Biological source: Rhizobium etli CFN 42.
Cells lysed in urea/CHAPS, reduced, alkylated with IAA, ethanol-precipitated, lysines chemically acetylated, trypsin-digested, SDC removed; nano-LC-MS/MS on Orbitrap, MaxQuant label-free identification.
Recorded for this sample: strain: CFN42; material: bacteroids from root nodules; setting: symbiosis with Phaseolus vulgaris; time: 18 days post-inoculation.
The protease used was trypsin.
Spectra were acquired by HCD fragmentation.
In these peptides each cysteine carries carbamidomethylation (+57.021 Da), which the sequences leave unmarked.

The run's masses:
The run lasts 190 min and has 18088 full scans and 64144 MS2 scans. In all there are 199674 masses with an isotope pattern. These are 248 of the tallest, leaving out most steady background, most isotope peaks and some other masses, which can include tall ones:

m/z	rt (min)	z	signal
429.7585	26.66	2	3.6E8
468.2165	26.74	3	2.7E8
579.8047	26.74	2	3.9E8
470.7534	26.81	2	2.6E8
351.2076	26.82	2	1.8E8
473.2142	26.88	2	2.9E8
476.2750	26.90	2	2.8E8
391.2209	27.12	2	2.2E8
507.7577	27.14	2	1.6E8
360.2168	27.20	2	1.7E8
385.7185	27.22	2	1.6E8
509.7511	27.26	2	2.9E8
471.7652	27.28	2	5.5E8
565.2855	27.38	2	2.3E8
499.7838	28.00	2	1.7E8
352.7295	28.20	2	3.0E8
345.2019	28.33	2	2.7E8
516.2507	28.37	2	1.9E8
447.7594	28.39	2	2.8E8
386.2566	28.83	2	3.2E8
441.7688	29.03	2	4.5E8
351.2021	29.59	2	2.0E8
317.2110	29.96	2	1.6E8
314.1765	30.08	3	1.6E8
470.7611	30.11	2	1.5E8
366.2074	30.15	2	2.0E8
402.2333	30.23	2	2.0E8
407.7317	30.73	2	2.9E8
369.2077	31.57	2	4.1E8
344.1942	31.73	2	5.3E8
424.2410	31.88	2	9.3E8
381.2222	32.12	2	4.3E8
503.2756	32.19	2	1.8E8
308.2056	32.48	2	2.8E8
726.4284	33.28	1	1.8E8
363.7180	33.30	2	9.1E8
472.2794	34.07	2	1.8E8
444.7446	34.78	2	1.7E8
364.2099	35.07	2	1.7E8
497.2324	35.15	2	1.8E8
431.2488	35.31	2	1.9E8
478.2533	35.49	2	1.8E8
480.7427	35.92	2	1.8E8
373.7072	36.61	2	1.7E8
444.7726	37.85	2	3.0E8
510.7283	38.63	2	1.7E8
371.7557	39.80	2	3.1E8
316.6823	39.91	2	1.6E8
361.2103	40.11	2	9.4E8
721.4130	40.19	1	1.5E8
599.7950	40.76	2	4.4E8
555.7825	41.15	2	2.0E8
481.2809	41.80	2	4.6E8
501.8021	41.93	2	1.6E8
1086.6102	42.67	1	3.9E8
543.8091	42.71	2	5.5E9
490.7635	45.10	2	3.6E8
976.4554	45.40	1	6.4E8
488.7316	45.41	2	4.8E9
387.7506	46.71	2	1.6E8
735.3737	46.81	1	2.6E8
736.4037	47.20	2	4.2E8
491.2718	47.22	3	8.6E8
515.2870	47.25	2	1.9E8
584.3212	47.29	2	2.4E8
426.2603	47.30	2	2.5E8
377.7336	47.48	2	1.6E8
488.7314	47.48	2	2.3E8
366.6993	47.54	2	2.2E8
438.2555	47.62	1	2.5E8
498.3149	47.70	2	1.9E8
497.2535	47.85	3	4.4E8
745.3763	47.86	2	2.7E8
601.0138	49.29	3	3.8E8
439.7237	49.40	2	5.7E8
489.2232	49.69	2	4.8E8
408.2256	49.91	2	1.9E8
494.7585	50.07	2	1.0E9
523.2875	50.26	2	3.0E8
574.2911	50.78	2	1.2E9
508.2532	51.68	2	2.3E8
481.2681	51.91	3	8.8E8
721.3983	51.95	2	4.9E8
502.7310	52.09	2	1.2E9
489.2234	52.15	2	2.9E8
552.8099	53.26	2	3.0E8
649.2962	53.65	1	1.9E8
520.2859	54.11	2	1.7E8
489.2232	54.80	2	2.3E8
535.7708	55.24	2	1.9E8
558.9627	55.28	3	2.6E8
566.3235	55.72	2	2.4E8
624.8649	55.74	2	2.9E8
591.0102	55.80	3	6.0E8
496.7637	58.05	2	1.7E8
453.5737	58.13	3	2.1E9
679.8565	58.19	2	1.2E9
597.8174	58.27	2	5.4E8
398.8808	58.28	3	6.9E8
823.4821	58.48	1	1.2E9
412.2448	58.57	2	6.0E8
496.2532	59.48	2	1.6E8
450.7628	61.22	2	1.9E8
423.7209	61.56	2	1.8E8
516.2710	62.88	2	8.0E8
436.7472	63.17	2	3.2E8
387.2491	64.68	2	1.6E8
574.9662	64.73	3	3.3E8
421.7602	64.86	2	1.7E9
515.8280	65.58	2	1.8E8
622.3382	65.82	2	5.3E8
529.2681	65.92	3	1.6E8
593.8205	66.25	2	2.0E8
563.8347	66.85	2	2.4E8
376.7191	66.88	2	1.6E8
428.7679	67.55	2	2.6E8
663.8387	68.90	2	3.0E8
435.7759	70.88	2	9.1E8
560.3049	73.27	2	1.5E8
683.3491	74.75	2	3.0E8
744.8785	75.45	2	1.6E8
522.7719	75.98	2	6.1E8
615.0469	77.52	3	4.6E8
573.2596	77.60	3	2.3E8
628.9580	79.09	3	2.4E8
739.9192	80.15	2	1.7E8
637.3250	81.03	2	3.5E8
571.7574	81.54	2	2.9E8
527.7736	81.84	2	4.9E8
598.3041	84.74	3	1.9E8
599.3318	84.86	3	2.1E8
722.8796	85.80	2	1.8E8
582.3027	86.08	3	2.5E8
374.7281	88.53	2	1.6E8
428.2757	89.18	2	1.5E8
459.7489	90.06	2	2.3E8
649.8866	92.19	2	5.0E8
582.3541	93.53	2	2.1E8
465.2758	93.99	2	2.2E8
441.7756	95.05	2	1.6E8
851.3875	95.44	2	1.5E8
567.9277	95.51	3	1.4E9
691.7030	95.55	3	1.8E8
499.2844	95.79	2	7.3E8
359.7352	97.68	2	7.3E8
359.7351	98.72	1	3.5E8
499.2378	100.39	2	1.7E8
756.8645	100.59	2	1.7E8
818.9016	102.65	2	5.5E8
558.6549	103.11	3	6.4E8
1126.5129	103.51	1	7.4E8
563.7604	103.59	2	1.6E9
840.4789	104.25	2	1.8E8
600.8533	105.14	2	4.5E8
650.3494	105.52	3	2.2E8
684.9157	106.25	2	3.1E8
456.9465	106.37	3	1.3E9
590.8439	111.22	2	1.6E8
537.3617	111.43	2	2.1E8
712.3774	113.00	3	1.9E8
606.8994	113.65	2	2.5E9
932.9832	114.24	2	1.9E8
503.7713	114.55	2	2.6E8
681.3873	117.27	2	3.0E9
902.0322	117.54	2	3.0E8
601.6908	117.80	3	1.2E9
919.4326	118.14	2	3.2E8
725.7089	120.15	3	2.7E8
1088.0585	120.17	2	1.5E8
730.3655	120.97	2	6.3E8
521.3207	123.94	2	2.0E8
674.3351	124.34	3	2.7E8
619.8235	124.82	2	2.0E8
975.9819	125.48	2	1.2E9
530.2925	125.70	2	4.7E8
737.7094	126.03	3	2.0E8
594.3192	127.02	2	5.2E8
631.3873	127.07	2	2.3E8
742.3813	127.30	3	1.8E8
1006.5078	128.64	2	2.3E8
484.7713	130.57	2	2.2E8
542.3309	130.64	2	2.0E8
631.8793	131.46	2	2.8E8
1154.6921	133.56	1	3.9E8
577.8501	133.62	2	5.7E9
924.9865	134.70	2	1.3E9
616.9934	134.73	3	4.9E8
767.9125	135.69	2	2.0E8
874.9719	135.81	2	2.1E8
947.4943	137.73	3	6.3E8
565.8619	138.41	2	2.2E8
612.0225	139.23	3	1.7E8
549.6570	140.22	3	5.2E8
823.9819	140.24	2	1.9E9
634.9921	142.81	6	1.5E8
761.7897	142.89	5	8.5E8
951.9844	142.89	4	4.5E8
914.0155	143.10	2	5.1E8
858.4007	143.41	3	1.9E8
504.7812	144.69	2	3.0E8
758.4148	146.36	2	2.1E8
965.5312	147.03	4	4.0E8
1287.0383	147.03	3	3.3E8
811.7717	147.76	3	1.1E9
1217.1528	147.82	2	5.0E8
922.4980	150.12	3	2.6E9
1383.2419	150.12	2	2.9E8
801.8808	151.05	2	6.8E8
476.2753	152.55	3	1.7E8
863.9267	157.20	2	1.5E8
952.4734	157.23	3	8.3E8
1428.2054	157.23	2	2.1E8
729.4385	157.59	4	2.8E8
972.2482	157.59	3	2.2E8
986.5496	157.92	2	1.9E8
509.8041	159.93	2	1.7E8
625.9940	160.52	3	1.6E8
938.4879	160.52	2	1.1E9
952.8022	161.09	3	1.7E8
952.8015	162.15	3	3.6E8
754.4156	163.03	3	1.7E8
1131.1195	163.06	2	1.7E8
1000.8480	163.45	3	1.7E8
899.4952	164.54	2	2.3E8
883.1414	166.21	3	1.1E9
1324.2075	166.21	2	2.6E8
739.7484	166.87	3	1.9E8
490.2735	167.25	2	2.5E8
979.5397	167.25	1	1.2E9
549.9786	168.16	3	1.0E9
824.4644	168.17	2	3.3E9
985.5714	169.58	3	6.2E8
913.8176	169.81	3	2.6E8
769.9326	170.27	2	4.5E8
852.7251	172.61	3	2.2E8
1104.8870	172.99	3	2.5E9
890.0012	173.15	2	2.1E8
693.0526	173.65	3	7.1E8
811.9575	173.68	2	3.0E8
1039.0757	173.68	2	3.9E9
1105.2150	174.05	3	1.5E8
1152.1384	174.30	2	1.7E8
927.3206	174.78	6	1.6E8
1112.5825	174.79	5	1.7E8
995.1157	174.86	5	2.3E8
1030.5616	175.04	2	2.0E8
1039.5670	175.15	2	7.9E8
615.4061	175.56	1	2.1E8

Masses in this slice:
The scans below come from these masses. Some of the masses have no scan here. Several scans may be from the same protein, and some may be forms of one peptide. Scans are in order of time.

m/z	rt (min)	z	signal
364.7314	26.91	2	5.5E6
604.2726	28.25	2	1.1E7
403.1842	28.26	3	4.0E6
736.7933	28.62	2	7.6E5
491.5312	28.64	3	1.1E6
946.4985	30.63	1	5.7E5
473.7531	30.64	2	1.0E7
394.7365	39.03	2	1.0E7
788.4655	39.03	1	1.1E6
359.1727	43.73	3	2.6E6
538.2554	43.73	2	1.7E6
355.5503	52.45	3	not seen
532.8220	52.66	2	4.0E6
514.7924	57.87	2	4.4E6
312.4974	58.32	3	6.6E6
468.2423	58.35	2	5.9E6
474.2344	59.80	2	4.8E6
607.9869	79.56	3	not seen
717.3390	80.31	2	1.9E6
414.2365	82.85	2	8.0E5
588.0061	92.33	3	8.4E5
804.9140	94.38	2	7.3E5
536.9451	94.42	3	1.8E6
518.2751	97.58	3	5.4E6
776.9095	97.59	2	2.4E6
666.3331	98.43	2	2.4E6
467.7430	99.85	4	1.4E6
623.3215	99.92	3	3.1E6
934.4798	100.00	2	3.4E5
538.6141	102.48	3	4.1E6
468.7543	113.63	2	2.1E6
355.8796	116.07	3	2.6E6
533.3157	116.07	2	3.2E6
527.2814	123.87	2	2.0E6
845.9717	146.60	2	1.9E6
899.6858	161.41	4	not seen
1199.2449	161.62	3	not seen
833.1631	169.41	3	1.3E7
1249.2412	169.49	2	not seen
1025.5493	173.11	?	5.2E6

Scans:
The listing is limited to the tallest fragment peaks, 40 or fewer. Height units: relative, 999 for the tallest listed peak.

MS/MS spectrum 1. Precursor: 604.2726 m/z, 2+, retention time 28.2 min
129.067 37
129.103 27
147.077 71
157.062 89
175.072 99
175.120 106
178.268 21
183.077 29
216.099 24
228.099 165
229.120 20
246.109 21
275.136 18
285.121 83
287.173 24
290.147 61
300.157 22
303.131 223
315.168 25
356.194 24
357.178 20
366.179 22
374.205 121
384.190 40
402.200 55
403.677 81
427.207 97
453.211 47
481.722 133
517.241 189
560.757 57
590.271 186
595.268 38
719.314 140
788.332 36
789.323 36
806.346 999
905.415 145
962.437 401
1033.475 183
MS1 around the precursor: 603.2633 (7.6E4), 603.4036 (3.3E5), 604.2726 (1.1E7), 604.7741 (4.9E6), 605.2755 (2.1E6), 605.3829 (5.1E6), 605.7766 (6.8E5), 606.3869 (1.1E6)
Leading candidate: SSAGVSEYHDR
Estimated confidence: 99%
Explained peaks:
m/z 129.07: int. AG
m/z 147.08: a2
m/z 157.06: b2-18
m/z 175.07: b2
m/z 175.12: y1
m/z 216.10: int. SAG
m/z 228.10: b3-18
m/z 246.11: b3
m/z 275.14: a4
m/z 285.12: b4-18
m/z 290.15: y2
m/z 303.13: b4
m/z 315.17: int. SAGV
m/z 374.21: a5
m/z 384.19: b5-18
m/z 402.20: b5
m/z 403.68: y6^2
m/z 427.21: y3
m/z 453.21: y7^2
m/z 481.72: y8^2
m/z 517.24: y9^2
m/z 560.76: y10^2
m/z 590.27: y4
m/z 595.27: parent-18^2
m/z 719.31: y5
m/z 788.33: y6-18
m/z 789.32: y6-17
m/z 806.35: y6
m/z 905.42: y7
m/z 962.44: y8
m/z 1033.48: y9

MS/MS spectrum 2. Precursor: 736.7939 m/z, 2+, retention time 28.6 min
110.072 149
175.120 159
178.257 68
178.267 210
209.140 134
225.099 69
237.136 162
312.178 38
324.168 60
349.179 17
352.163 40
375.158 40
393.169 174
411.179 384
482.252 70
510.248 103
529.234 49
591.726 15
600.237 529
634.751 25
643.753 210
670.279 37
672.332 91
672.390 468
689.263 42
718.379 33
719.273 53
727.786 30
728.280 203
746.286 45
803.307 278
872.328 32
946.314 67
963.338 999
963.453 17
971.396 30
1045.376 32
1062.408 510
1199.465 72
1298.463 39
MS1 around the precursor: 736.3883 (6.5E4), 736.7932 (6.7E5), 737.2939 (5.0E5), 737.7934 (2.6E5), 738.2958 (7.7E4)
Leading candidate: WSHVCGGCGCHR
Estimated confidence: 99%
Explained peaks:
m/z 110.07: imm. H
m/z 175.12: y1
m/z 209.14: int. HV-28
m/z 225.10: int. SH
m/z 237.14: int. HV
m/z 312.18: y2
m/z 324.17: int. SHV
m/z 393.17: b3-18
m/z 411.18: b3
m/z 482.25: a4
m/z 510.25: b4
m/z 529.23: y4
m/z 591.73: y10-17^2
m/z 600.24: y10^2
m/z 634.75: y11-18^2
m/z 643.75: y11^2
m/z 670.28: b5
m/z 689.26: y5
m/z 727.79: parent-18^2
m/z 728.28: parent-17^2
m/z 746.29: y6
m/z 803.31: y7
m/z 946.31: y8-17
m/z 963.34: y8
m/z 1045.38: y9-17
m/z 1062.41: y9
m/z 1199.47: y10
m/z 1298.46: b11

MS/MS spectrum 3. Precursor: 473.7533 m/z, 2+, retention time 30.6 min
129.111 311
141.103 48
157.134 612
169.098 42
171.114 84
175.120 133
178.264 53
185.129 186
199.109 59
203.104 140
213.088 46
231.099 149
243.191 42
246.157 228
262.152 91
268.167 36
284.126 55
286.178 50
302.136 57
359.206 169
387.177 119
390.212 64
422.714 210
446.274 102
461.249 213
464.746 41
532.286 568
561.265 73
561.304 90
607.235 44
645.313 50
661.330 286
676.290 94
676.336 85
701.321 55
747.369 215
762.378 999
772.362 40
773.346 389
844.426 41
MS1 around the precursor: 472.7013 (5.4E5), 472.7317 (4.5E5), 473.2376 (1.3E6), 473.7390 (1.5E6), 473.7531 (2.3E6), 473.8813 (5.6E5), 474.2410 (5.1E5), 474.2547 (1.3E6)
Leading candidate: AITEAAQSR
Estimated confidence: 99%
Explained peaks:
m/z 157.13: a2
m/z 175.12: y1
m/z 185.13: b2
m/z 203.10: int. TE-28
m/z 213.09: int. TE-18
m/z 231.10: int. TE
m/z 262.15: y2
m/z 268.17: b3-18
m/z 284.13: int. TEA-18
m/z 286.18: b3
m/z 302.14: int. TEA
m/z 390.21: y3
m/z 461.25: y4
m/z 464.75: parent-18^2
m/z 532.29: y5
m/z 661.33: y6
m/z 762.38: y7

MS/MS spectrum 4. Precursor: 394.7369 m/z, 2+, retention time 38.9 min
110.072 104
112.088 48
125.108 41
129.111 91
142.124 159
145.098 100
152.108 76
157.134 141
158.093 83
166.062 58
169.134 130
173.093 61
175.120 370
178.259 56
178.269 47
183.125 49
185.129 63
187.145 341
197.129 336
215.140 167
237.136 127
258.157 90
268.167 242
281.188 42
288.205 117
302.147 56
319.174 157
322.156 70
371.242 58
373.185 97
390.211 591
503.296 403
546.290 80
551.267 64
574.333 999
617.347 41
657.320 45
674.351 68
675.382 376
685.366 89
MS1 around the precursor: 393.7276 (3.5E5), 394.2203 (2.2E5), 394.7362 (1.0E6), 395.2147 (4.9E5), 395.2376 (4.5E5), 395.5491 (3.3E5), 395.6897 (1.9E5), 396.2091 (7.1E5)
Leading candidate: LTAIAGSR
Estimated confidence: 99%
Explained peaks:
m/z 112.09: imm. R-17
m/z 145.10: int. TA-28
m/z 157.13: int. AI-28
m/z 158.09: y1-17
m/z 173.09: int. TA
m/z 175.12: y1
m/z 185.13: int. AI
m/z 187.15: a2
m/z 197.13: b2-18
m/z 215.14: b2
m/z 268.17: b3-18
m/z 302.15: y3-17
m/z 319.17: y3
m/z 373.19: y4-17
m/z 390.21: y4
m/z 503.30: y5
m/z 574.33: y6
m/z 675.38: y7

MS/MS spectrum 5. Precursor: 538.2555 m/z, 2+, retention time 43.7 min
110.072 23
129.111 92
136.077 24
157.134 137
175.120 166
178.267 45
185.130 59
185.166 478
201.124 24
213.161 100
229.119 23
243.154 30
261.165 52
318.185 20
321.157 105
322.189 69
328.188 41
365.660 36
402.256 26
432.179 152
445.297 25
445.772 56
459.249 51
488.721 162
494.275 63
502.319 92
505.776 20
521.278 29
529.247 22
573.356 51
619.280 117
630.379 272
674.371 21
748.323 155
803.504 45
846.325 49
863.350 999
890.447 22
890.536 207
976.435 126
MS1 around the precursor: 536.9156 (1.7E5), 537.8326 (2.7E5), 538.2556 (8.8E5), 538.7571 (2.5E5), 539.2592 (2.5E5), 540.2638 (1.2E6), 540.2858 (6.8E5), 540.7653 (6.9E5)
Leading candidate: VIDECHFR
Estimated confidence: 99%
Explained peaks:
m/z 110.07: imm. H
m/z 175.12: y1
m/z 185.17: a2
m/z 201.12: int. ID-28
m/z 213.16: b2
m/z 229.12: int. ID
m/z 322.19: y2
m/z 328.19: b3
m/z 365.66: y5-18^2
m/z 432.18: y6^2
m/z 459.25: y3
m/z 488.72: y7^2
m/z 529.25: parent-18^2
m/z 619.28: y4
m/z 748.32: y5
m/z 846.33: y6-17
m/z 863.35: y6
m/z 976.44: y7

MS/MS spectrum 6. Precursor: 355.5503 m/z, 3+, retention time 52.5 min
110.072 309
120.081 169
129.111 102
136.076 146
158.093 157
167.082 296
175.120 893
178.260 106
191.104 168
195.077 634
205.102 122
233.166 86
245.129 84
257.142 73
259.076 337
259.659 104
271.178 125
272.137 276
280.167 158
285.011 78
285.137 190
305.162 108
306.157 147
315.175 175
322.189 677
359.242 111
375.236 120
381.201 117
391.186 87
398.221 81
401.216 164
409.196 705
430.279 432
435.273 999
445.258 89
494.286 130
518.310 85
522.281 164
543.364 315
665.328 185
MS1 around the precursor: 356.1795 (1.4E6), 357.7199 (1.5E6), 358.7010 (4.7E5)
Leading candidate: RDHLLAALR
Estimated confidence: 99%
Explained peaks:
m/z 110.07: imm. H
m/z 158.09: y1-17
m/z 175.12: y1
m/z 205.10: b3^2
m/z 271.18: y2-17
m/z 272.14: b2
m/z 359.24: y3
m/z 381.20: a3
m/z 391.19: b3-18
m/z 409.20: b3
m/z 430.28: y4
m/z 435.27: int. HLLA
m/z 494.29: a4
m/z 522.28: b4
m/z 543.36: y5

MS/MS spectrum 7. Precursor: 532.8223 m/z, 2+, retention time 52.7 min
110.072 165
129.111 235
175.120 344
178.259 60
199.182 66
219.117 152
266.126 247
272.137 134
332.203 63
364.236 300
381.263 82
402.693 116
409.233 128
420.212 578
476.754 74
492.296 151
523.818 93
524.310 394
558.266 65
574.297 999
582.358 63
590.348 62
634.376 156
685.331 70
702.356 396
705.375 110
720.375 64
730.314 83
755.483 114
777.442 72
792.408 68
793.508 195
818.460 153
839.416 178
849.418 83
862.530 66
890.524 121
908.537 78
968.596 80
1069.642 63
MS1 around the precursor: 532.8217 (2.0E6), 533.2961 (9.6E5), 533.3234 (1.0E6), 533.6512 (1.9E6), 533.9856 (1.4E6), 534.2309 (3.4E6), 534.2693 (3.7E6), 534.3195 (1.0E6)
Leading candidate: RDHLLAALR
Estimated confidence: 99%
Explained peaks:
m/z 110.07: imm. H
m/z 175.12: y1
m/z 272.14: b2
m/z 364.24: int. HLL
m/z 523.82: parent-18^2
m/z 524.31: parent-17^2
m/z 777.44: b7
m/z 793.51: y7
m/z 862.53: a8
m/z 890.52: b8
m/z 908.54: y8

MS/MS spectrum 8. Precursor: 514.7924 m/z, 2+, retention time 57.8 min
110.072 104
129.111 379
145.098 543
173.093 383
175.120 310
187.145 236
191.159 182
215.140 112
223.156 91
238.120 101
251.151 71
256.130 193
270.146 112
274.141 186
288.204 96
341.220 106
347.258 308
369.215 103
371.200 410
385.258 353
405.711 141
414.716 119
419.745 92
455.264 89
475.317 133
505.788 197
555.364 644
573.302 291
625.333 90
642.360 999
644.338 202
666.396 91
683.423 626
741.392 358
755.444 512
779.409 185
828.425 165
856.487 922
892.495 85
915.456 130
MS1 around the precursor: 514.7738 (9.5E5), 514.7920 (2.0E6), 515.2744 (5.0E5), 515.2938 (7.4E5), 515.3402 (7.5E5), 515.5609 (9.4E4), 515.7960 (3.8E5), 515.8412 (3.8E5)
Leading candidate: TATLQEPIR
Estimated confidence: 99%
Explained peaks:
m/z 145.10: a2
m/z 173.09: b2
m/z 175.12: y1
m/z 187.15: int. TL-28
m/z 215.14: int. TL
m/z 256.13: b3-18
m/z 274.14: b3
m/z 288.20: y2
m/z 369.22: b4-18
m/z 385.26: y3
m/z 419.75: y7-18^2
m/z 455.26: y8-18^2
m/z 505.79: parent-18^2
m/z 625.33: y5-17
m/z 642.36: y5
m/z 755.44: y6
m/z 856.49: y7

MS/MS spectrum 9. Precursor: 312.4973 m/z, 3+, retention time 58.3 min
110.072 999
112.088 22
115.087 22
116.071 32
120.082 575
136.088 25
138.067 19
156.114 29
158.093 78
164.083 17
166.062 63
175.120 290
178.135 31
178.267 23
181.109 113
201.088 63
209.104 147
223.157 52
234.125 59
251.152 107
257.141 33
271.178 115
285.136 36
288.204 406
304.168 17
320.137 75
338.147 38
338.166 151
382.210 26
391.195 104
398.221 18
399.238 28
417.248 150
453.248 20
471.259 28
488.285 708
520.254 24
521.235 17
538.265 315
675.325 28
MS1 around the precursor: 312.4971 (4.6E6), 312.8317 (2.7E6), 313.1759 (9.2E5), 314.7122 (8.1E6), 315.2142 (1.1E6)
Leading candidate: FLHFSER
Estimated confidence: 95%
Explained peaks:
m/z 110.07: imm. H
m/z 112.09: imm. R-17
m/z 120.08: imm. F
m/z 158.09: y1-17
m/z 175.12: y1
m/z 223.16: int. LH-28
m/z 251.15: int. LH
m/z 257.14: int. HF-28
m/z 285.14: int. HF
m/z 338.17: y5^2
m/z 391.20: y3
m/z 398.22: b3
m/z 520.25: y4-18
m/z 521.24: y4-17
m/z 538.27: y4
m/z 675.33: y5

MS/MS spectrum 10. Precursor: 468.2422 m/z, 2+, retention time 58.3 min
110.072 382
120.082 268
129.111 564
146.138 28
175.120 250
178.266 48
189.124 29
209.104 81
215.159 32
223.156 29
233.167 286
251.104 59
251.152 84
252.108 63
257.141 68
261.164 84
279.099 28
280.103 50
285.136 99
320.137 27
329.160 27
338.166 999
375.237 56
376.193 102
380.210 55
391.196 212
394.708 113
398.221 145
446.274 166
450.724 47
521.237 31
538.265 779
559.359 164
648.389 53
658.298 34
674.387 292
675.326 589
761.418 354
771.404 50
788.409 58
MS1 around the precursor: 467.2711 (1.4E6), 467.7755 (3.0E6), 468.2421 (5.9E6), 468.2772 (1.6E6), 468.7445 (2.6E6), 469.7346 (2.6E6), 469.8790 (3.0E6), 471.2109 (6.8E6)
Same neutral mass as scan 9, at another charge and at about the same time. Recurring here: scan 9's b3, y1, y3, y4, y5 and y5^2.
Leading candidate: FLHFSER
Estimated confidence: 99%
Explained peaks:
m/z 110.07: imm. H
m/z 120.08: imm. F
m/z 175.12: y1
m/z 223.16: int. LH-28
m/z 233.17: a2
m/z 251.15: int. LH
m/z 257.14: int. HF-28
m/z 261.16: b2
m/z 285.14: int. HF
m/z 329.16: y5-18^2
m/z 338.17: y5^2
m/z 380.21: b3-18
m/z 391.20: y3
m/z 394.71: y6^2
m/z 398.22: b3
m/z 521.24: y4-17
m/z 538.27: y4
m/z 658.30: y5-17
m/z 675.33: y5
m/z 788.41: y6

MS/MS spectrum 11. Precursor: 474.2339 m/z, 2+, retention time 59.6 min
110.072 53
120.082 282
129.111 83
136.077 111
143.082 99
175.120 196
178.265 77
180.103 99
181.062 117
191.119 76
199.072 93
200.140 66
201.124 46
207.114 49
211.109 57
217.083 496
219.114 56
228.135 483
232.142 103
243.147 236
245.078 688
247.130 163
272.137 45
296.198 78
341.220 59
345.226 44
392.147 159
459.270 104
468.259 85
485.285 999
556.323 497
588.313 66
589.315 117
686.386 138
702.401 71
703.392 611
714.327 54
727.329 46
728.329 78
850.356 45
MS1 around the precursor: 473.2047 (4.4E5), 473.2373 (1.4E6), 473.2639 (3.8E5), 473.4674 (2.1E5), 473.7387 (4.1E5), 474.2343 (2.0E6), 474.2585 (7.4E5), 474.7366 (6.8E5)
Leading candidate: DEFAPVNR
Estimated confidence: 99%
Explained peaks:
m/z 120.08: imm. F
m/z 175.12: y1
m/z 191.12: int. FA-28
m/z 217.08: a2
m/z 219.11: int. FA
m/z 243.15: y4^2
m/z 245.08: b2
m/z 272.14: y2-17
m/z 392.15: b3
m/z 468.26: y4-17
m/z 485.29: y4
m/z 556.32: y5
m/z 703.39: y6

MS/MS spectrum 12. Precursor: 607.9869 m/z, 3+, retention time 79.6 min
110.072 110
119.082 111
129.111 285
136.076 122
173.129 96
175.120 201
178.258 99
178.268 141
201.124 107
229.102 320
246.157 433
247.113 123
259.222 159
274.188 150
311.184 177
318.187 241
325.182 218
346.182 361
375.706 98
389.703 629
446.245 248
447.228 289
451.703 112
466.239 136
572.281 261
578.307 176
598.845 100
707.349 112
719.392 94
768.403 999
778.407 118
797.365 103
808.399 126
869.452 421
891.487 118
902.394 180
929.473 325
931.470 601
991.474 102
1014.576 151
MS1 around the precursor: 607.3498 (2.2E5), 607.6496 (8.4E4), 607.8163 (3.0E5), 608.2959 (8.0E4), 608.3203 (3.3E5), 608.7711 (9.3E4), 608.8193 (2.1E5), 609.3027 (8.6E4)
Leading candidate: GRGQLHELPDQLATMR
Estimated confidence: 90%
Explained peaks:
m/z 110.07: imm. H
m/z 175.12: y1
m/z 325.18: b6^2
m/z 389.70: b7^2
m/z 446.25: b8^2
m/z 466.24: y8^2
m/z 719.39: y6
m/z 891.49: b8
m/z 931.47: y8

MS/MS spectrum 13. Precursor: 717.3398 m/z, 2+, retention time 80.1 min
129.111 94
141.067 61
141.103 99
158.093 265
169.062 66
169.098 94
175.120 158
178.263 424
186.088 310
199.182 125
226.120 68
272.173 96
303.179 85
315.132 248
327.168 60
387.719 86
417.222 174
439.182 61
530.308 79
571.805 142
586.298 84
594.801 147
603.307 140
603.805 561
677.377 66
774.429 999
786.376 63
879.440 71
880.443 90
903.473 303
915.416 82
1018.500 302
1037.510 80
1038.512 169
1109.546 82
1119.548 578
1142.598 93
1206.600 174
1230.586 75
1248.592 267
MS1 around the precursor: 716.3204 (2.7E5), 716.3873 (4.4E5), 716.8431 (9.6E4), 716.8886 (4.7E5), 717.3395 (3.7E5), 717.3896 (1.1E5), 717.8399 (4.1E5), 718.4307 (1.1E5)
Leading candidate: NAETDEPFLNQR
Estimated confidence: 99%
Explained peaks:
m/z 158.09: a2
m/z 169.06: b2-17
m/z 175.12: y1
m/z 186.09: b2
m/z 303.18: y2
m/z 315.13: b3
m/z 387.72: y6^2
m/z 417.22: y3
m/z 530.31: y4
m/z 677.38: y5
m/z 774.43: y6
m/z 903.47: y7
m/z 1018.50: y8
m/z 1119.55: y9
m/z 1230.59: y10-18
m/z 1248.59: y10

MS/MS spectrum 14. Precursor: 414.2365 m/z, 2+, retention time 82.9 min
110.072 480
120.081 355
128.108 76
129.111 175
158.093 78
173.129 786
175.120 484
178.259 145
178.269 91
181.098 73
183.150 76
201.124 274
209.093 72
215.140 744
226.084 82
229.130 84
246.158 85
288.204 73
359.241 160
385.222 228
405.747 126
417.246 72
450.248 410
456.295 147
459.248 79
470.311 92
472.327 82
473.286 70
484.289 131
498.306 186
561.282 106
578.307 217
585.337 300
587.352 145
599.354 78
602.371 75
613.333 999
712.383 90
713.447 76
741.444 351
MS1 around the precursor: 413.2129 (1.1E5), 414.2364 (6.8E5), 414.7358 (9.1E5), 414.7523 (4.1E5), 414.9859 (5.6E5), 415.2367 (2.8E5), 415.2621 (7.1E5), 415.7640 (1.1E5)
Leading candidate: DLRVEPV
Estimated confidence: 90%
Explained peaks:
m/z 201.12: a2
m/z 215.14: y2
m/z 385.22: b3
m/z 456.30: a4
m/z 484.29: b4
m/z 498.31: int. LRVE
m/z 585.34: a5
m/z 599.35: y5
m/z 613.33: b5

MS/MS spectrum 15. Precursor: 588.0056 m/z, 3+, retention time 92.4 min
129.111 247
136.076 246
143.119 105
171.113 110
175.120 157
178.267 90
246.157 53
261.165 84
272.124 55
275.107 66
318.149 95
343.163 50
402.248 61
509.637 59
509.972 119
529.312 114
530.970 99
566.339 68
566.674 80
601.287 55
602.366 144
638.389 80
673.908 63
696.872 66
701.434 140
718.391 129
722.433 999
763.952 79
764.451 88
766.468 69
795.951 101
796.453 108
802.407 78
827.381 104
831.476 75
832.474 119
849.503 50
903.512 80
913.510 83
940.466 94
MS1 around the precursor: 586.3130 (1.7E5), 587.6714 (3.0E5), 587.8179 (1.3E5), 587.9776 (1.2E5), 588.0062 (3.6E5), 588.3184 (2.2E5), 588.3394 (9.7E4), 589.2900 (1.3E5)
Leading candidate: AVM(+15.99)PAQTLAAIRPHLR isolated at M+1
Estimated confidence: 90%
Explained peaks:
m/z 143.12: a2
m/z 171.11: b2
m/z 175.12: y1
m/z 318.15: b3
m/z 530.97: y14^3
m/z 566.34: parent-64^3
m/z 566.67: parent-64^3 M+1
m/z 638.39: y11^2
m/z 673.91: y12^2
m/z 722.43: y13^2
m/z 763.95: y14-64^2
m/z 764.45: y14-64^2 M+1
m/z 795.95: y14^2
m/z 796.45: y14^2 M+1

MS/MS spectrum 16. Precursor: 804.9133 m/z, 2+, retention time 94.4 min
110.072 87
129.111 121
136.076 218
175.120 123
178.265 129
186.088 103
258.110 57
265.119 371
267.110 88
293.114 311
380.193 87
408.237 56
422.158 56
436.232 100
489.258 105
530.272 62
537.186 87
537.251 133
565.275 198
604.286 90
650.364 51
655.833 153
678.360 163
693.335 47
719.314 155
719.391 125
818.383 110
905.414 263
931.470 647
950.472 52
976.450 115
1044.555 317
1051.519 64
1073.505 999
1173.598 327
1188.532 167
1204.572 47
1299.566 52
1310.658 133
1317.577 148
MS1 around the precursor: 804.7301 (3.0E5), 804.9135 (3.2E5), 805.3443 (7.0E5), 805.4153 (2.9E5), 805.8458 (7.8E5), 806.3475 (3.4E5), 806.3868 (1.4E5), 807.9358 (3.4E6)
Against scan 12, the neutral mass is about 213.13 Da lighter. The peaks in common include that scan's y1, y6 and y8. Shifted by that mass: scan 12's b8 to 678.36 (b6 here).
Leading candidate: GQLHELPDQLATMR
Estimated confidence: 99%
Explained peaks:
m/z 110.07: imm. H
m/z 175.12: y1
m/z 186.09: b2
m/z 380.19: int. LHE
m/z 408.24: a4
m/z 436.23: b4
m/z 565.28: b5
m/z 650.36: a6
m/z 655.83: y11^2
m/z 678.36: b6
m/z 719.39: y6
m/z 931.47: y8
m/z 1044.56: y9
m/z 1173.60: y10
m/z 1310.66: y11
Probably co-isolated: YEEDPASVDDQWR, charge 2, m/z 805.34; its peaks: b2 293.11, b3 422.16, y3 489.26, b4 537.19, y4 604.29, y5 719.31, y6 818.38, y7 905.41, y8 976.45, y9 1073.51, y10 1188.53, y11 1317.58

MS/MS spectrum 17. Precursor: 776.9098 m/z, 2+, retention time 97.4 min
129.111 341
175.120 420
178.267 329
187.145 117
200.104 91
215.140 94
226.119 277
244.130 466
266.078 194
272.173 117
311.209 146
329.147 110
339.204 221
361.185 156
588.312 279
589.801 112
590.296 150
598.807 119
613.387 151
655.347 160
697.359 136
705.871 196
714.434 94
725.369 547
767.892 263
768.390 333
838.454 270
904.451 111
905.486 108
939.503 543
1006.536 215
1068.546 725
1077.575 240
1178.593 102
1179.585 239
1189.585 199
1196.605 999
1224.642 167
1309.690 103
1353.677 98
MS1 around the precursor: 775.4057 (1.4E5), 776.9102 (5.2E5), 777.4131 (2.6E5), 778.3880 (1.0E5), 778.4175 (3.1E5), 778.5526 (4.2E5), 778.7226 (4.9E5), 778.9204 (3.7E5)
Leading candidate: AATIQETIHNIADR
Estimated confidence: 99%
Explained peaks:
m/z 175.12: y1
m/z 187.15: int. TI-28
m/z 215.14: int. TI
m/z 226.12: b3-18
m/z 244.13: b3
m/z 339.20: b4-18
m/z 361.19: y3
m/z 588.31: y5
m/z 589.80: y10-18^2
m/z 590.30: y10-17^2
m/z 598.81: y10^2
m/z 655.35: y11^2
m/z 697.36: b7-18
m/z 705.87: y12^2
m/z 725.37: y6
m/z 768.39: parent-17^2
m/z 838.45: y7
m/z 939.50: y8
m/z 1068.55: y9
m/z 1178.59: y10-18
m/z 1179.59: y10-17
m/z 1196.61: y10
m/z 1309.69: y11

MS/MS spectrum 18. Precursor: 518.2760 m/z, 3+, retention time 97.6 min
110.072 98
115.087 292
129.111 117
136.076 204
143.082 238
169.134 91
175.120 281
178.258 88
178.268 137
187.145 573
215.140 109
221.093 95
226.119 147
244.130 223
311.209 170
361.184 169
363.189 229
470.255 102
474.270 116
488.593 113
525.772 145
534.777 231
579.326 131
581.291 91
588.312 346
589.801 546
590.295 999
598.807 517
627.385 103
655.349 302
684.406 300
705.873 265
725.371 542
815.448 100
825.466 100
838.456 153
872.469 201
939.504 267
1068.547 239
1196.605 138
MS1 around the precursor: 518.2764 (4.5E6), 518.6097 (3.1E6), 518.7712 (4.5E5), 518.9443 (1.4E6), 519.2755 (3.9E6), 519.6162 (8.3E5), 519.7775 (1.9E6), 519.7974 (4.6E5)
The same neutral mass as scan 17, at another charge and at about the same time. The peaks in common include that scan's y6, y7, y8, y9, y10, y10^2, y11^2 and y12^2.
Leading candidate: AATIQETIHNIADR
Estimated confidence: 99%
Explained peaks:
m/z 110.07: imm. H
m/z 115.09: a2
m/z 143.08: b2
m/z 175.12: y1
m/z 187.15: int. TI-28
m/z 215.14: int. TI
m/z 226.12: b3-18
m/z 244.13: b3
m/z 361.18: y3
m/z 363.19: y6^2
m/z 470.26: y8^2
m/z 474.27: y4
m/z 525.77: y9-18^2
m/z 534.78: y9^2
m/z 588.31: y5
m/z 589.80: y10-18^2
m/z 590.30: y10-17^2
m/z 598.81: y10^2
m/z 655.35: y11^2
m/z 705.87: y12^2
m/z 725.37: y6
m/z 838.46: y7
m/z 939.50: y8
m/z 1068.55: y9
m/z 1196.61: y10

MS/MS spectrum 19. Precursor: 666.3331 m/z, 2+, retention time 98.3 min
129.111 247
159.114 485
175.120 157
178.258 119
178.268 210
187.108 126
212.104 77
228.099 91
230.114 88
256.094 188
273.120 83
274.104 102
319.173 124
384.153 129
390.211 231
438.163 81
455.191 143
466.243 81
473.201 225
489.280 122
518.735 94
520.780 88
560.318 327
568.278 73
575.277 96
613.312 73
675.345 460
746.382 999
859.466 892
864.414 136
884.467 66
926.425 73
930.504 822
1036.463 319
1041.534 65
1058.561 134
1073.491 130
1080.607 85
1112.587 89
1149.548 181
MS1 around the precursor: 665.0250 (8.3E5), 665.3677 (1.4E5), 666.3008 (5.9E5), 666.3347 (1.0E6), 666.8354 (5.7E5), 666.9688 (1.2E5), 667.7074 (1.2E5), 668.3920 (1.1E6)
Leading candidate: DGTQALADAVAGSR
Estimated confidence: 99%
Explained peaks:
m/z 175.12: y1
m/z 212.10: int. TQ-18
m/z 230.11: int. TQ
m/z 256.09: b3-18
m/z 274.10: b3
m/z 319.17: y3
m/z 384.15: b4-18
m/z 390.21: y4
m/z 455.19: b5-18
m/z 473.20: b5
m/z 489.28: y5
m/z 520.78: y11-18^2
m/z 560.32: y6
m/z 568.28: b6-18
m/z 675.35: y7
m/z 746.38: y8
m/z 859.47: y9
m/z 930.50: y10
m/z 1041.53: y11-17
m/z 1058.56: y11

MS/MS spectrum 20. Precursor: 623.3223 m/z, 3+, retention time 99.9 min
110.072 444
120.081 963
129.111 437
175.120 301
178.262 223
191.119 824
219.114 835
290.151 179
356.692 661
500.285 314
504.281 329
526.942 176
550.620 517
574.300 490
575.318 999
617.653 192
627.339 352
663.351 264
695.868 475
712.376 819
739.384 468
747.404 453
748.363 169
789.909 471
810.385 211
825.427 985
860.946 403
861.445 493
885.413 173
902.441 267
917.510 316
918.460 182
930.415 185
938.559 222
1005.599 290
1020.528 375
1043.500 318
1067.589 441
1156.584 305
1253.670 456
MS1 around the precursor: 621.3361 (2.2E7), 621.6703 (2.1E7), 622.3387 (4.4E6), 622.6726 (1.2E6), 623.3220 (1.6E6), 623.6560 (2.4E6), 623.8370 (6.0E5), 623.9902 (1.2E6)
Leading candidate: FAATSHWELLHAEVTR
Estimated confidence: 99%
Explained peaks:
m/z 110.07: imm. H
m/z 120.08: imm. F
m/z 175.12: y1
m/z 191.12: a2
m/z 219.11: b2
m/z 290.15: b3
m/z 356.69: y6^2
m/z 504.28: y4
m/z 526.94: y13^3
m/z 550.62: y14^3
m/z 574.30: y15^3
m/z 575.32: y5
m/z 617.65: parent-17^3
m/z 627.34: y10^2
m/z 695.87: y11^2
m/z 712.38: y6
m/z 739.38: y12^2
m/z 789.91: y13^2
m/z 825.43: y14^2
m/z 860.95: y15^2
m/z 861.45: y15^2 M+1
m/z 930.42: b8
m/z 1043.50: b9
m/z 1067.59: y9
m/z 1156.58: b10
m/z 1253.67: y10

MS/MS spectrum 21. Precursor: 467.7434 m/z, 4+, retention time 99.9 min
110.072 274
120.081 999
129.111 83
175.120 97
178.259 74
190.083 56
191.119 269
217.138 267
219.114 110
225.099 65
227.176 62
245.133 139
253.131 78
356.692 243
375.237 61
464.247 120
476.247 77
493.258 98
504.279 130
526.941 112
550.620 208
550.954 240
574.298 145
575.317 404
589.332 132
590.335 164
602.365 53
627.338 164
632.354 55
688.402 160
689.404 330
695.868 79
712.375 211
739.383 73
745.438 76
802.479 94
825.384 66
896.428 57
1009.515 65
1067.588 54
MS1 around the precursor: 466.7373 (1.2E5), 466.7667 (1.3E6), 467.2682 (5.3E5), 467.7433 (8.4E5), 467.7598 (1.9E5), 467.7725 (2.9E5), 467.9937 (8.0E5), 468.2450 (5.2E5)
Same neutral mass as scan 20, in a different charge state and at about the same time. Recurring here: that scan's y6^2, y9, y10^2, y11^2, y12^2, y13^3, y14^3 and y15^3.
Leading candidate: FAATSHWELLHAEVTR
Estimated confidence: 99%
Explained peaks:
m/z 110.07: imm. H
m/z 120.08: imm. F
m/z 175.12: y1
m/z 191.12: a2
m/z 219.11: b2
m/z 225.10: int. SH
m/z 227.18: int. LL
m/z 356.69: y6^2
m/z 375.24: y3
m/z 464.25: y11^3
m/z 493.26: y12^3
m/z 504.28: y4
m/z 526.94: y13^3
m/z 550.62: y14^3
m/z 550.95: y14^3 M+1
m/z 574.30: y15^3
m/z 575.32: y5
m/z 627.34: y10^2
m/z 695.87: y11^2
m/z 712.38: y6
m/z 739.38: y12^2
m/z 1067.59: y9

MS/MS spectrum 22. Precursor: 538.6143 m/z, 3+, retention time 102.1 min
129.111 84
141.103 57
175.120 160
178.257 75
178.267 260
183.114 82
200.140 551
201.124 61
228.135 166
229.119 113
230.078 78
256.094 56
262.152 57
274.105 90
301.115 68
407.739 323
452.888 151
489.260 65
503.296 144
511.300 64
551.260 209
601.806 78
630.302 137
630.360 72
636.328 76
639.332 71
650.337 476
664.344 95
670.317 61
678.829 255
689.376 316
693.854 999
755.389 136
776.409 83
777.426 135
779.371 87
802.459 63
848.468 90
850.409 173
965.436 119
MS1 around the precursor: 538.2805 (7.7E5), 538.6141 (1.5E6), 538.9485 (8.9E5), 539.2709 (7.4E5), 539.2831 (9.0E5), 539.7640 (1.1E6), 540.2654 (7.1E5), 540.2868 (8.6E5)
Leading candidate: NISPCIDFRPPAAR
Estimated confidence: 90%
Explained peaks:
m/z 175.12: y1
m/z 183.11: int. IS-18
m/z 200.14: a2
m/z 201.12: int. IS
m/z 228.14: b2
m/z 229.12: int. ID
m/z 407.74: y7^2
m/z 511.30: y5
m/z 601.81: y10^2
m/z 650.34: y11^2
m/z 693.85: y12^2

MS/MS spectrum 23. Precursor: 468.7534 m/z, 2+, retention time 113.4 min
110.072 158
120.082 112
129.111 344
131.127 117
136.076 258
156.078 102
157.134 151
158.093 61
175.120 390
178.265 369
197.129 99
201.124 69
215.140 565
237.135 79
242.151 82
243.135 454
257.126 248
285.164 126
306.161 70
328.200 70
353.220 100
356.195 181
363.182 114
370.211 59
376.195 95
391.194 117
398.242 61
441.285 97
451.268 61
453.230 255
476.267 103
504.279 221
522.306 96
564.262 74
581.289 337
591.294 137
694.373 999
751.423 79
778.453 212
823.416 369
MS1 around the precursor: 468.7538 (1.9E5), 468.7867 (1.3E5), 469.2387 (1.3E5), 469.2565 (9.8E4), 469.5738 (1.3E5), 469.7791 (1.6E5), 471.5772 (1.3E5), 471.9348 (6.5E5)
Leading candidate: LELQFMR
Estimated confidence: 99%
Explained peaks:
m/z 120.08: imm. F
m/z 158.09: y1-17
m/z 175.12: y1
m/z 215.14: a2
m/z 242.15: int. LQ
m/z 243.14: b2
m/z 306.16: y2
m/z 453.23: y3
m/z 564.26: y4-17
m/z 581.29: y4
m/z 694.37: y5
m/z 823.42: y6

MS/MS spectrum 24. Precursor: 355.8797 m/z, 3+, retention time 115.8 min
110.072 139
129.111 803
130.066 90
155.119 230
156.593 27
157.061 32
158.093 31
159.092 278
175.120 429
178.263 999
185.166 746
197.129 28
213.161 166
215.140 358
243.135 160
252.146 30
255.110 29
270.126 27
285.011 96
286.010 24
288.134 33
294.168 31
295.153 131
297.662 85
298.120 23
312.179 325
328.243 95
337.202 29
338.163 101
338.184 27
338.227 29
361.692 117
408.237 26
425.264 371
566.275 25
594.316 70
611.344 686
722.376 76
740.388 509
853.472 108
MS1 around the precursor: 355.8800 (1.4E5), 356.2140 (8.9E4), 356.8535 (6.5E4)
Leading candidate: LVLEWLHR
Estimated confidence: 99%
Explained peaks:
m/z 110.07: imm. H
m/z 156.59: y2^2
m/z 158.09: y1-17
m/z 159.09: imm. W
m/z 175.12: y1
m/z 185.17: a2
m/z 213.16: b2
m/z 215.14: int. LE-28
m/z 243.14: int. LE
m/z 294.17: y2-18
m/z 295.15: y2-17
m/z 297.66: y4-17^2
m/z 312.18: y2
m/z 361.69: y5-18^2
m/z 408.24: y3-17
m/z 425.26: y3
m/z 566.28: int. EWLH
m/z 594.32: y4-17
m/z 611.34: y4
m/z 722.38: y5-18
m/z 740.39: y5
m/z 853.47: y6

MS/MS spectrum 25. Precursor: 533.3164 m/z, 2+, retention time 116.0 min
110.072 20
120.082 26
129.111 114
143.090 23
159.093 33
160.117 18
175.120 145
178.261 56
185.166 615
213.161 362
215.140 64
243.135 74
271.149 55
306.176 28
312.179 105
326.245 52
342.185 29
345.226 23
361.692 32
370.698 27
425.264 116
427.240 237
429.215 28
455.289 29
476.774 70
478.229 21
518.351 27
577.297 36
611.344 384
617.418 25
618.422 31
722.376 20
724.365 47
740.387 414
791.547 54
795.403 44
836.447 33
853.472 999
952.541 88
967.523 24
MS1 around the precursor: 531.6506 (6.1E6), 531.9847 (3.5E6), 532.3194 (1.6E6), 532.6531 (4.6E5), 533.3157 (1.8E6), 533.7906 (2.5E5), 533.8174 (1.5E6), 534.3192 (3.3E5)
The same neutral mass as scan 24, at another charge and at about the same time. The peaks in common include that scan's b2, y1, y2, y3, y4, y5 and y6.
Leading candidate: LVLEWLHR
Estimated confidence: 99%
Explained peaks:
m/z 110.07: imm. H
m/z 159.09: imm. W
m/z 175.12: y1
m/z 185.17: a2
m/z 213.16: b2
m/z 215.14: int. LE-28
m/z 243.14: int. LE
m/z 306.18: y4^2
m/z 312.18: y2
m/z 326.25: b3
m/z 361.69: y5-18^2
m/z 370.70: y5^2
m/z 425.26: y3
m/z 427.24: y6^2
m/z 429.22: int. LEW
m/z 455.29: b4
m/z 476.77: y7^2
m/z 611.34: y4
m/z 722.38: y5-18
m/z 740.39: y5
m/z 836.45: y6-17
m/z 853.47: y6
m/z 952.54: y7

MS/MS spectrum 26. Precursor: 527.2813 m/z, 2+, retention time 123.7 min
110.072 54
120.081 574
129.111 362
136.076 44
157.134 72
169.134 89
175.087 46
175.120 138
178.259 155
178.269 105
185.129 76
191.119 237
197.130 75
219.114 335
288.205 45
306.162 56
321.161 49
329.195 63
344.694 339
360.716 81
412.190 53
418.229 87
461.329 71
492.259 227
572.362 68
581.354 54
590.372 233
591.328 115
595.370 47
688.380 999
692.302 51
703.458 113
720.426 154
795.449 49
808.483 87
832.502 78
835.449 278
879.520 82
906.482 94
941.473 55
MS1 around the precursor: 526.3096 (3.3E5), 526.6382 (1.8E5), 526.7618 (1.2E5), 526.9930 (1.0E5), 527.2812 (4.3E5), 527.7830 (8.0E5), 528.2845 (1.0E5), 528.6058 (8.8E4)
Leading candidate: FAFPVYGPR
Estimated confidence: 99%
Explained peaks:
m/z 120.08: imm. F
m/z 136.08: imm. Y
m/z 169.13: int. PV-28
m/z 175.12: y1
m/z 191.12: a2
m/z 197.13: int. PV
m/z 219.11: b2
m/z 329.20: y3
m/z 344.69: y6^2
m/z 418.23: y7^2
m/z 492.26: y4
m/z 591.33: y5
m/z 688.38: y6
m/z 835.45: y7
m/z 906.48: y8

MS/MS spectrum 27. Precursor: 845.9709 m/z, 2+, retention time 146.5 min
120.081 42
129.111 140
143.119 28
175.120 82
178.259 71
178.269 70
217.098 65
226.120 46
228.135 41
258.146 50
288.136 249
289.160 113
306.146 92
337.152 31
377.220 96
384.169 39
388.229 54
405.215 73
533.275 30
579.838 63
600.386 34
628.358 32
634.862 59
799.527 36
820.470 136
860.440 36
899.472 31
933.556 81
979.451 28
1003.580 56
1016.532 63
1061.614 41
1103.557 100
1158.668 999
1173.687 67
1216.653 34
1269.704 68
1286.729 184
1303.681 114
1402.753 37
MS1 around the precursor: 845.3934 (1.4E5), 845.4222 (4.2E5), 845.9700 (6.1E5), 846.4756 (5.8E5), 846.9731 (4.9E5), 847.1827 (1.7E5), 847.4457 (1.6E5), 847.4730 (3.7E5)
Leading candidate: FSAVQPQLGYLQAIR
Estimated confidence: 99%
Explained peaks:
m/z 120.08: imm. F
m/z 175.12: y1
m/z 217.10: b2-18
m/z 226.12: int. QP
m/z 228.14: int. VQ
m/z 258.15: int. SAV
m/z 288.14: b3-18
m/z 306.15: b3
m/z 377.22: a4
m/z 405.22: b4
m/z 533.28: b5
m/z 579.84: y10^2
m/z 600.39: y5
m/z 820.47: y7
m/z 933.56: y8
m/z 1061.61: y9
m/z 1158.67: y10
m/z 1269.70: y11-17
m/z 1286.73: y11

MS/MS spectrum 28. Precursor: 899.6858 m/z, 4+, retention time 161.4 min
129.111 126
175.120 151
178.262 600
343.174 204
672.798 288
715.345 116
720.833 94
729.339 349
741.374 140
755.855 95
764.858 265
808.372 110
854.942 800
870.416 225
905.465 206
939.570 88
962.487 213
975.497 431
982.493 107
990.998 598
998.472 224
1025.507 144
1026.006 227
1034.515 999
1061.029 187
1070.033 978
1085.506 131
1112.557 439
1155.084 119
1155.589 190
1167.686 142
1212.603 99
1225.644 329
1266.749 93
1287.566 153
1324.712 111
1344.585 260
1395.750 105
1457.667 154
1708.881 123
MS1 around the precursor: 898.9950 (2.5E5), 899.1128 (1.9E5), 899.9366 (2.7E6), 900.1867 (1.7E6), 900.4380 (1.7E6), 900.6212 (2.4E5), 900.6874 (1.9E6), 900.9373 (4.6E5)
Leading candidate: GERPPGFEQSSDGLASGNTPSEAVLHGLCELVER
Estimated confidence: 99%
Explained peaks:
m/z 175.12: y1
m/z 343.17: b3
m/z 672.80: b13^2
m/z 720.83: b14-17^2
m/z 729.34: b14^2
m/z 741.37: b7
m/z 755.86: b15-18^2
m/z 764.86: b15^2
m/z 808.37: b16^2
m/z 854.94: y15^2
m/z 870.42: b8
m/z 905.47: y16^2
m/z 962.49: y17^2
m/z 975.50: y8
m/z 982.49: y18-17^2
m/z 991.00: y18^2
m/z 998.47: b9
m/z 1025.51: y19-18^2
m/z 1026.01: y19-17^2
m/z 1034.52: y19^2
m/z 1061.03: y20-18^2
m/z 1070.03: y20^2
m/z 1085.51: b10
m/z 1112.56: y9
m/z 1155.08: y22^2
m/z 1155.59: y22^2 M+1
m/z 1212.60: y23^2
m/z 1225.64: y10
m/z 1287.57: b12
m/z 1324.71: y11
m/z 1344.59: b13
m/z 1395.75: y12
m/z 1457.67: b14
m/z 1708.88: y15

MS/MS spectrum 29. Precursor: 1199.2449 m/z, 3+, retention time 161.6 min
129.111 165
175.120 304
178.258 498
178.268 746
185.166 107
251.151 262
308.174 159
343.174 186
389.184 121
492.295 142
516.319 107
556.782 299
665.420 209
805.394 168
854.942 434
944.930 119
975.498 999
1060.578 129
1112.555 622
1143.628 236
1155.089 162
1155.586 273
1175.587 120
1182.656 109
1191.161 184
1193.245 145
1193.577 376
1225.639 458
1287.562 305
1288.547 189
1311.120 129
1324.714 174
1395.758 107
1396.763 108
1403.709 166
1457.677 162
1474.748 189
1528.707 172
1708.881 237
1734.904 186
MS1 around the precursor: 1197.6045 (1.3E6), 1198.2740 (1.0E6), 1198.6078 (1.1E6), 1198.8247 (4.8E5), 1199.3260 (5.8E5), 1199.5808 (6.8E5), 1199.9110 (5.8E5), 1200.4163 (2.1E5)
Same neutral mass as scan 28, at another charge and at about the same time. Recurring here: that scan's y8, y9, y10, y11, y12, y15, y15^2 and y22^2.
Leading candidate: GERPPGFEQSSDGLASGNTPSEAVLHGLCELVER
Estimated confidence: 90%
Explained peaks:
m/z 175.12: y1
m/z 251.15: int. LH
m/z 308.17: int. LHG
m/z 343.17: b3
m/z 516.32: y4
m/z 556.78: y9^2
m/z 805.39: y6
m/z 854.94: y15^2
m/z 975.50: y8
m/z 1112.56: y9
m/z 1155.09: y22^2
m/z 1155.59: y22^2 M+1
m/z 1193.25: parent-18^3
m/z 1193.58: parent-17^3
m/z 1225.64: y10
m/z 1287.56: b12
m/z 1311.12: b26^2
m/z 1324.71: y11
m/z 1395.76: y12
m/z 1396.76: y12 M+1
m/z 1457.68: b14
m/z 1528.71: b15
m/z 1708.88: y15

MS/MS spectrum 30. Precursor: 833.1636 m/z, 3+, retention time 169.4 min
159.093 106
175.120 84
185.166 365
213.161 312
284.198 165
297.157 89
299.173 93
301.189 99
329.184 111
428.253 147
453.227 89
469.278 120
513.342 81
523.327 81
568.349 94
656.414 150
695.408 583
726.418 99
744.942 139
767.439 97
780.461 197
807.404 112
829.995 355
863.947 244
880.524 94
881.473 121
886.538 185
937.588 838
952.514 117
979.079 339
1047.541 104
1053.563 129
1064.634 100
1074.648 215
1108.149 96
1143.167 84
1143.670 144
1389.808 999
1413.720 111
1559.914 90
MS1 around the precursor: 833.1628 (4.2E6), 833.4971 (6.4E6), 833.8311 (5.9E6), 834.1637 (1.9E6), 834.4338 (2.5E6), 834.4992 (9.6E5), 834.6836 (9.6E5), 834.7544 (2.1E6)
Leading candidate: LVASGIGQIVAVPFAHPALPVSVVR
Estimated confidence: 99%
Explained peaks:
m/z 175.12: y1
m/z 185.17: a2
m/z 213.16: b2
m/z 284.20: b3
m/z 299.17: int. IGQ
m/z 329.18: int. ASGI
m/z 428.25: b5
m/z 453.23: int. PFAH
m/z 523.33: b6-18
m/z 656.41: y6
m/z 695.41: y13^2
m/z 726.42: b8
m/z 744.94: y14^2
m/z 780.46: y15^2
m/z 830.00: y16^2
m/z 886.54: y17^2
m/z 937.59: y9
m/z 979.08: y19^2
m/z 1074.65: y10
m/z 1143.17: y23^2
m/z 1143.67: y23^2 M+1
m/z 1389.81: y13
m/z 1559.91: y15

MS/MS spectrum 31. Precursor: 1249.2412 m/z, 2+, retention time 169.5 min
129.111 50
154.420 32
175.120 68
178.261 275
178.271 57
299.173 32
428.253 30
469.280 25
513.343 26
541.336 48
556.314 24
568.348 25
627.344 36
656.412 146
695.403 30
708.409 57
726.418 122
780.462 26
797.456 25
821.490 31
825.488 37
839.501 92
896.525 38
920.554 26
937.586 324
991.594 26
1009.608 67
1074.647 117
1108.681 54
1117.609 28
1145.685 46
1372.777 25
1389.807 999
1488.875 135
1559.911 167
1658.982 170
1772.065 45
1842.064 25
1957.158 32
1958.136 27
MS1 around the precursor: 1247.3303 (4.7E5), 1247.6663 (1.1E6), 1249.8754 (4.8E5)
Same neutral mass as scan 30, at another charge and at about the same time. The peaks in common include that scan's y1, y6, y9, y10, y13, y13^2, y15 and y15^2.
Leading candidate: LVASGIGQIVAVPFAHPALPVSVVR
Estimated confidence: 99%
Explained peaks:
m/z 175.12: y1
m/z 299.17: int. IGQ
m/z 428.25: b5
m/z 513.34: a6
m/z 541.34: b6
m/z 656.41: y6
m/z 695.40: y13^2
m/z 708.41: b8-18
m/z 726.42: b8
m/z 780.46: y15^2
m/z 821.49: b9-18
m/z 839.50: b9
m/z 920.55: b10-18
m/z 937.59: y9
m/z 991.59: b11-18
m/z 1009.61: b11
m/z 1074.65: y10
m/z 1108.68: b12
m/z 1145.69: y11
m/z 1372.78: y13-17
m/z 1389.81: y13
m/z 1488.88: y14
m/z 1559.91: y15
m/z 1658.98: y16
m/z 1772.07: y17
m/z 1842.06: b19
m/z 1957.16: y19

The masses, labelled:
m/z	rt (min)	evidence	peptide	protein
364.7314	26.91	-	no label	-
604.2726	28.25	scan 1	SSAGVSEYHDR	Hypothetical conserved protein (Q2JZX5)
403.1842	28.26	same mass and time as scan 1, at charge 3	SSAGVSEYHDR	Hypothetical conserved protein (Q2JZX5)
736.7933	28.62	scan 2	WSHVCGGCGCHR	Hypothetical conserved protein (Q2JZX5)
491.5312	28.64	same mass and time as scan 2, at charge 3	WSHVCGGCGCHR	Hypothetical conserved protein (Q2JZX5)
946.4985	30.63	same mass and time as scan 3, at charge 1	AITEAAQSR	Hypothetical conserved protein (Q2JZX5)
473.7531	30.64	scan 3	AITEAAQSR	Hypothetical conserved protein (Q2JZX5)
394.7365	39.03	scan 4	LTAIAGSR	Hypothetical conserved protein (Q2JZX5)
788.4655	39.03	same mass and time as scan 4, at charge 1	LTAIAGSR	Hypothetical conserved protein (Q2JZX5)
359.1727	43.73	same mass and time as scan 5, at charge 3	VIDECHFR	Hypothetical conserved protein (Q2JZW9)
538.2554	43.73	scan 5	VIDECHFR	Hypothetical conserved protein (Q2JZW9)
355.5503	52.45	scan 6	RDHLLAALR	Hypothetical conserved protein (Q2JZW9)
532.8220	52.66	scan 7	RDHLLAALR	Hypothetical conserved protein (Q2JZW9)
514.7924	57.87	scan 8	TATLQEPIR	Hypothetical conserved protein (Q2K4C2)
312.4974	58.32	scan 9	FLHFSER	Hypothetical conserved protein (Q2JZW9)
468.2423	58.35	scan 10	FLHFSER	Hypothetical conserved protein (Q2JZW9)
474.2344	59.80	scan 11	DEFAPVNR	Hypothetical conserved protein (Q2JZW9)
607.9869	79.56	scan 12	GRGQLHELPDQLATMR	ilvB
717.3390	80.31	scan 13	NAETDEPFLNQR	Hypothetical conserved protein (Q2K4C2)
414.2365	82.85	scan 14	DLRVEPV	Hypothetical conserved protein (Q2K4C2)
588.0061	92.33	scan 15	AVM(+15.99)PAQTLAAIRPHLR isolated at M+1	Hypothetical conserved protein (Q2JZX5)
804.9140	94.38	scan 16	GQLHELPDQLATMR	ilvB
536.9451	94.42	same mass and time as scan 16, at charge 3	GQLHELPDQLATMR	ilvB
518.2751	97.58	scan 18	AATIQETIHNIADR	Hypothetical conserved protein (Q2JZX5)
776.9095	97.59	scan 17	AATIQETIHNIADR	Hypothetical conserved protein (Q2JZX5)
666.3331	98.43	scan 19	DGTQALADAVAGSR	ilvB
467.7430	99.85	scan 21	FAATSHWELLHAEVTR	Hypothetical conserved protein (Q2JZW9)
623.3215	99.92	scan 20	FAATSHWELLHAEVTR	Hypothetical conserved protein (Q2JZW9)
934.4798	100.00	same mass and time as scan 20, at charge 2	FAATSHWELLHAEVTR	Hypothetical conserved protein (Q2JZW9)
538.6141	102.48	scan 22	NISPCIDFRPPAAR	Hypothetical conserved protein (Q2JZW9)
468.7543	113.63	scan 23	LELQFMR	ilvB
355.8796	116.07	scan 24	LVLEWLHR	Hypothetical conserved protein (Q2JZW9)
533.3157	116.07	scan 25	LVLEWLHR	Hypothetical conserved protein (Q2JZW9)
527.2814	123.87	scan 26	FAFPVYGPR	ilvB
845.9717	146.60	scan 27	FSAVQPQLGYLQAIR	ilvB
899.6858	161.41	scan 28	GERPPGFEQSSDGLASGNTPSEAVLHGLCELVER	Hypothetical conserved protein (Q2JZX5)
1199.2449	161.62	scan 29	GERPPGFEQSSDGLASGNTPSEAVLHGLCELVER	Hypothetical conserved protein (Q2JZX5)
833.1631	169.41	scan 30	LVASGIGQIVAVPFAHPALPVSVVR	Hypothetical conserved protein (Q2JZX5)
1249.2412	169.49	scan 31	LVASGIGQIVAVPFAHPALPVSVVR	Hypothetical conserved protein (Q2JZX5)
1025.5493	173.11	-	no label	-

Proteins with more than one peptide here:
- Scans 1, 2, 3, 4, 15, 17, 18, 28, 29, 30 and 31: 8 peptides of Hypothetical conserved protein (RHE_PE00437, Q2JZX5). These scans cover residues 17-43, 169-202, 276-287, 296-312 and 352-390 of its 420 residues.
- Scans 5, 6, 7, 9, 10, 11, 20, 21, 22, 24 and 25: 7 peptides of Hypothetical conserved protein (RHE_PE00436, Q2JZW9). These scans cover residues 19-32, 162-168, 173-180, 184-192, 205-220 and 224-239 of its 247 residues.
- Scans 8, 13 and 14: 3 peptides of Hypothetical conserved protein (RHE_CH03558, Q2K4C2). These scans cover residues 83-94, 102-110 and 145-151 of its 151 residues.
- Scans 12, 16, 19, 23, 26 and 27: 6 peptides of Acetolactate synthase, large subunit protein (Thiamine pyrophosphate-dependent enzyme) (ilvB, Q2JZ22). These scans cover residues 113-128, 275-281, 316-329, 348-362 and 384-392 of its 541 residues.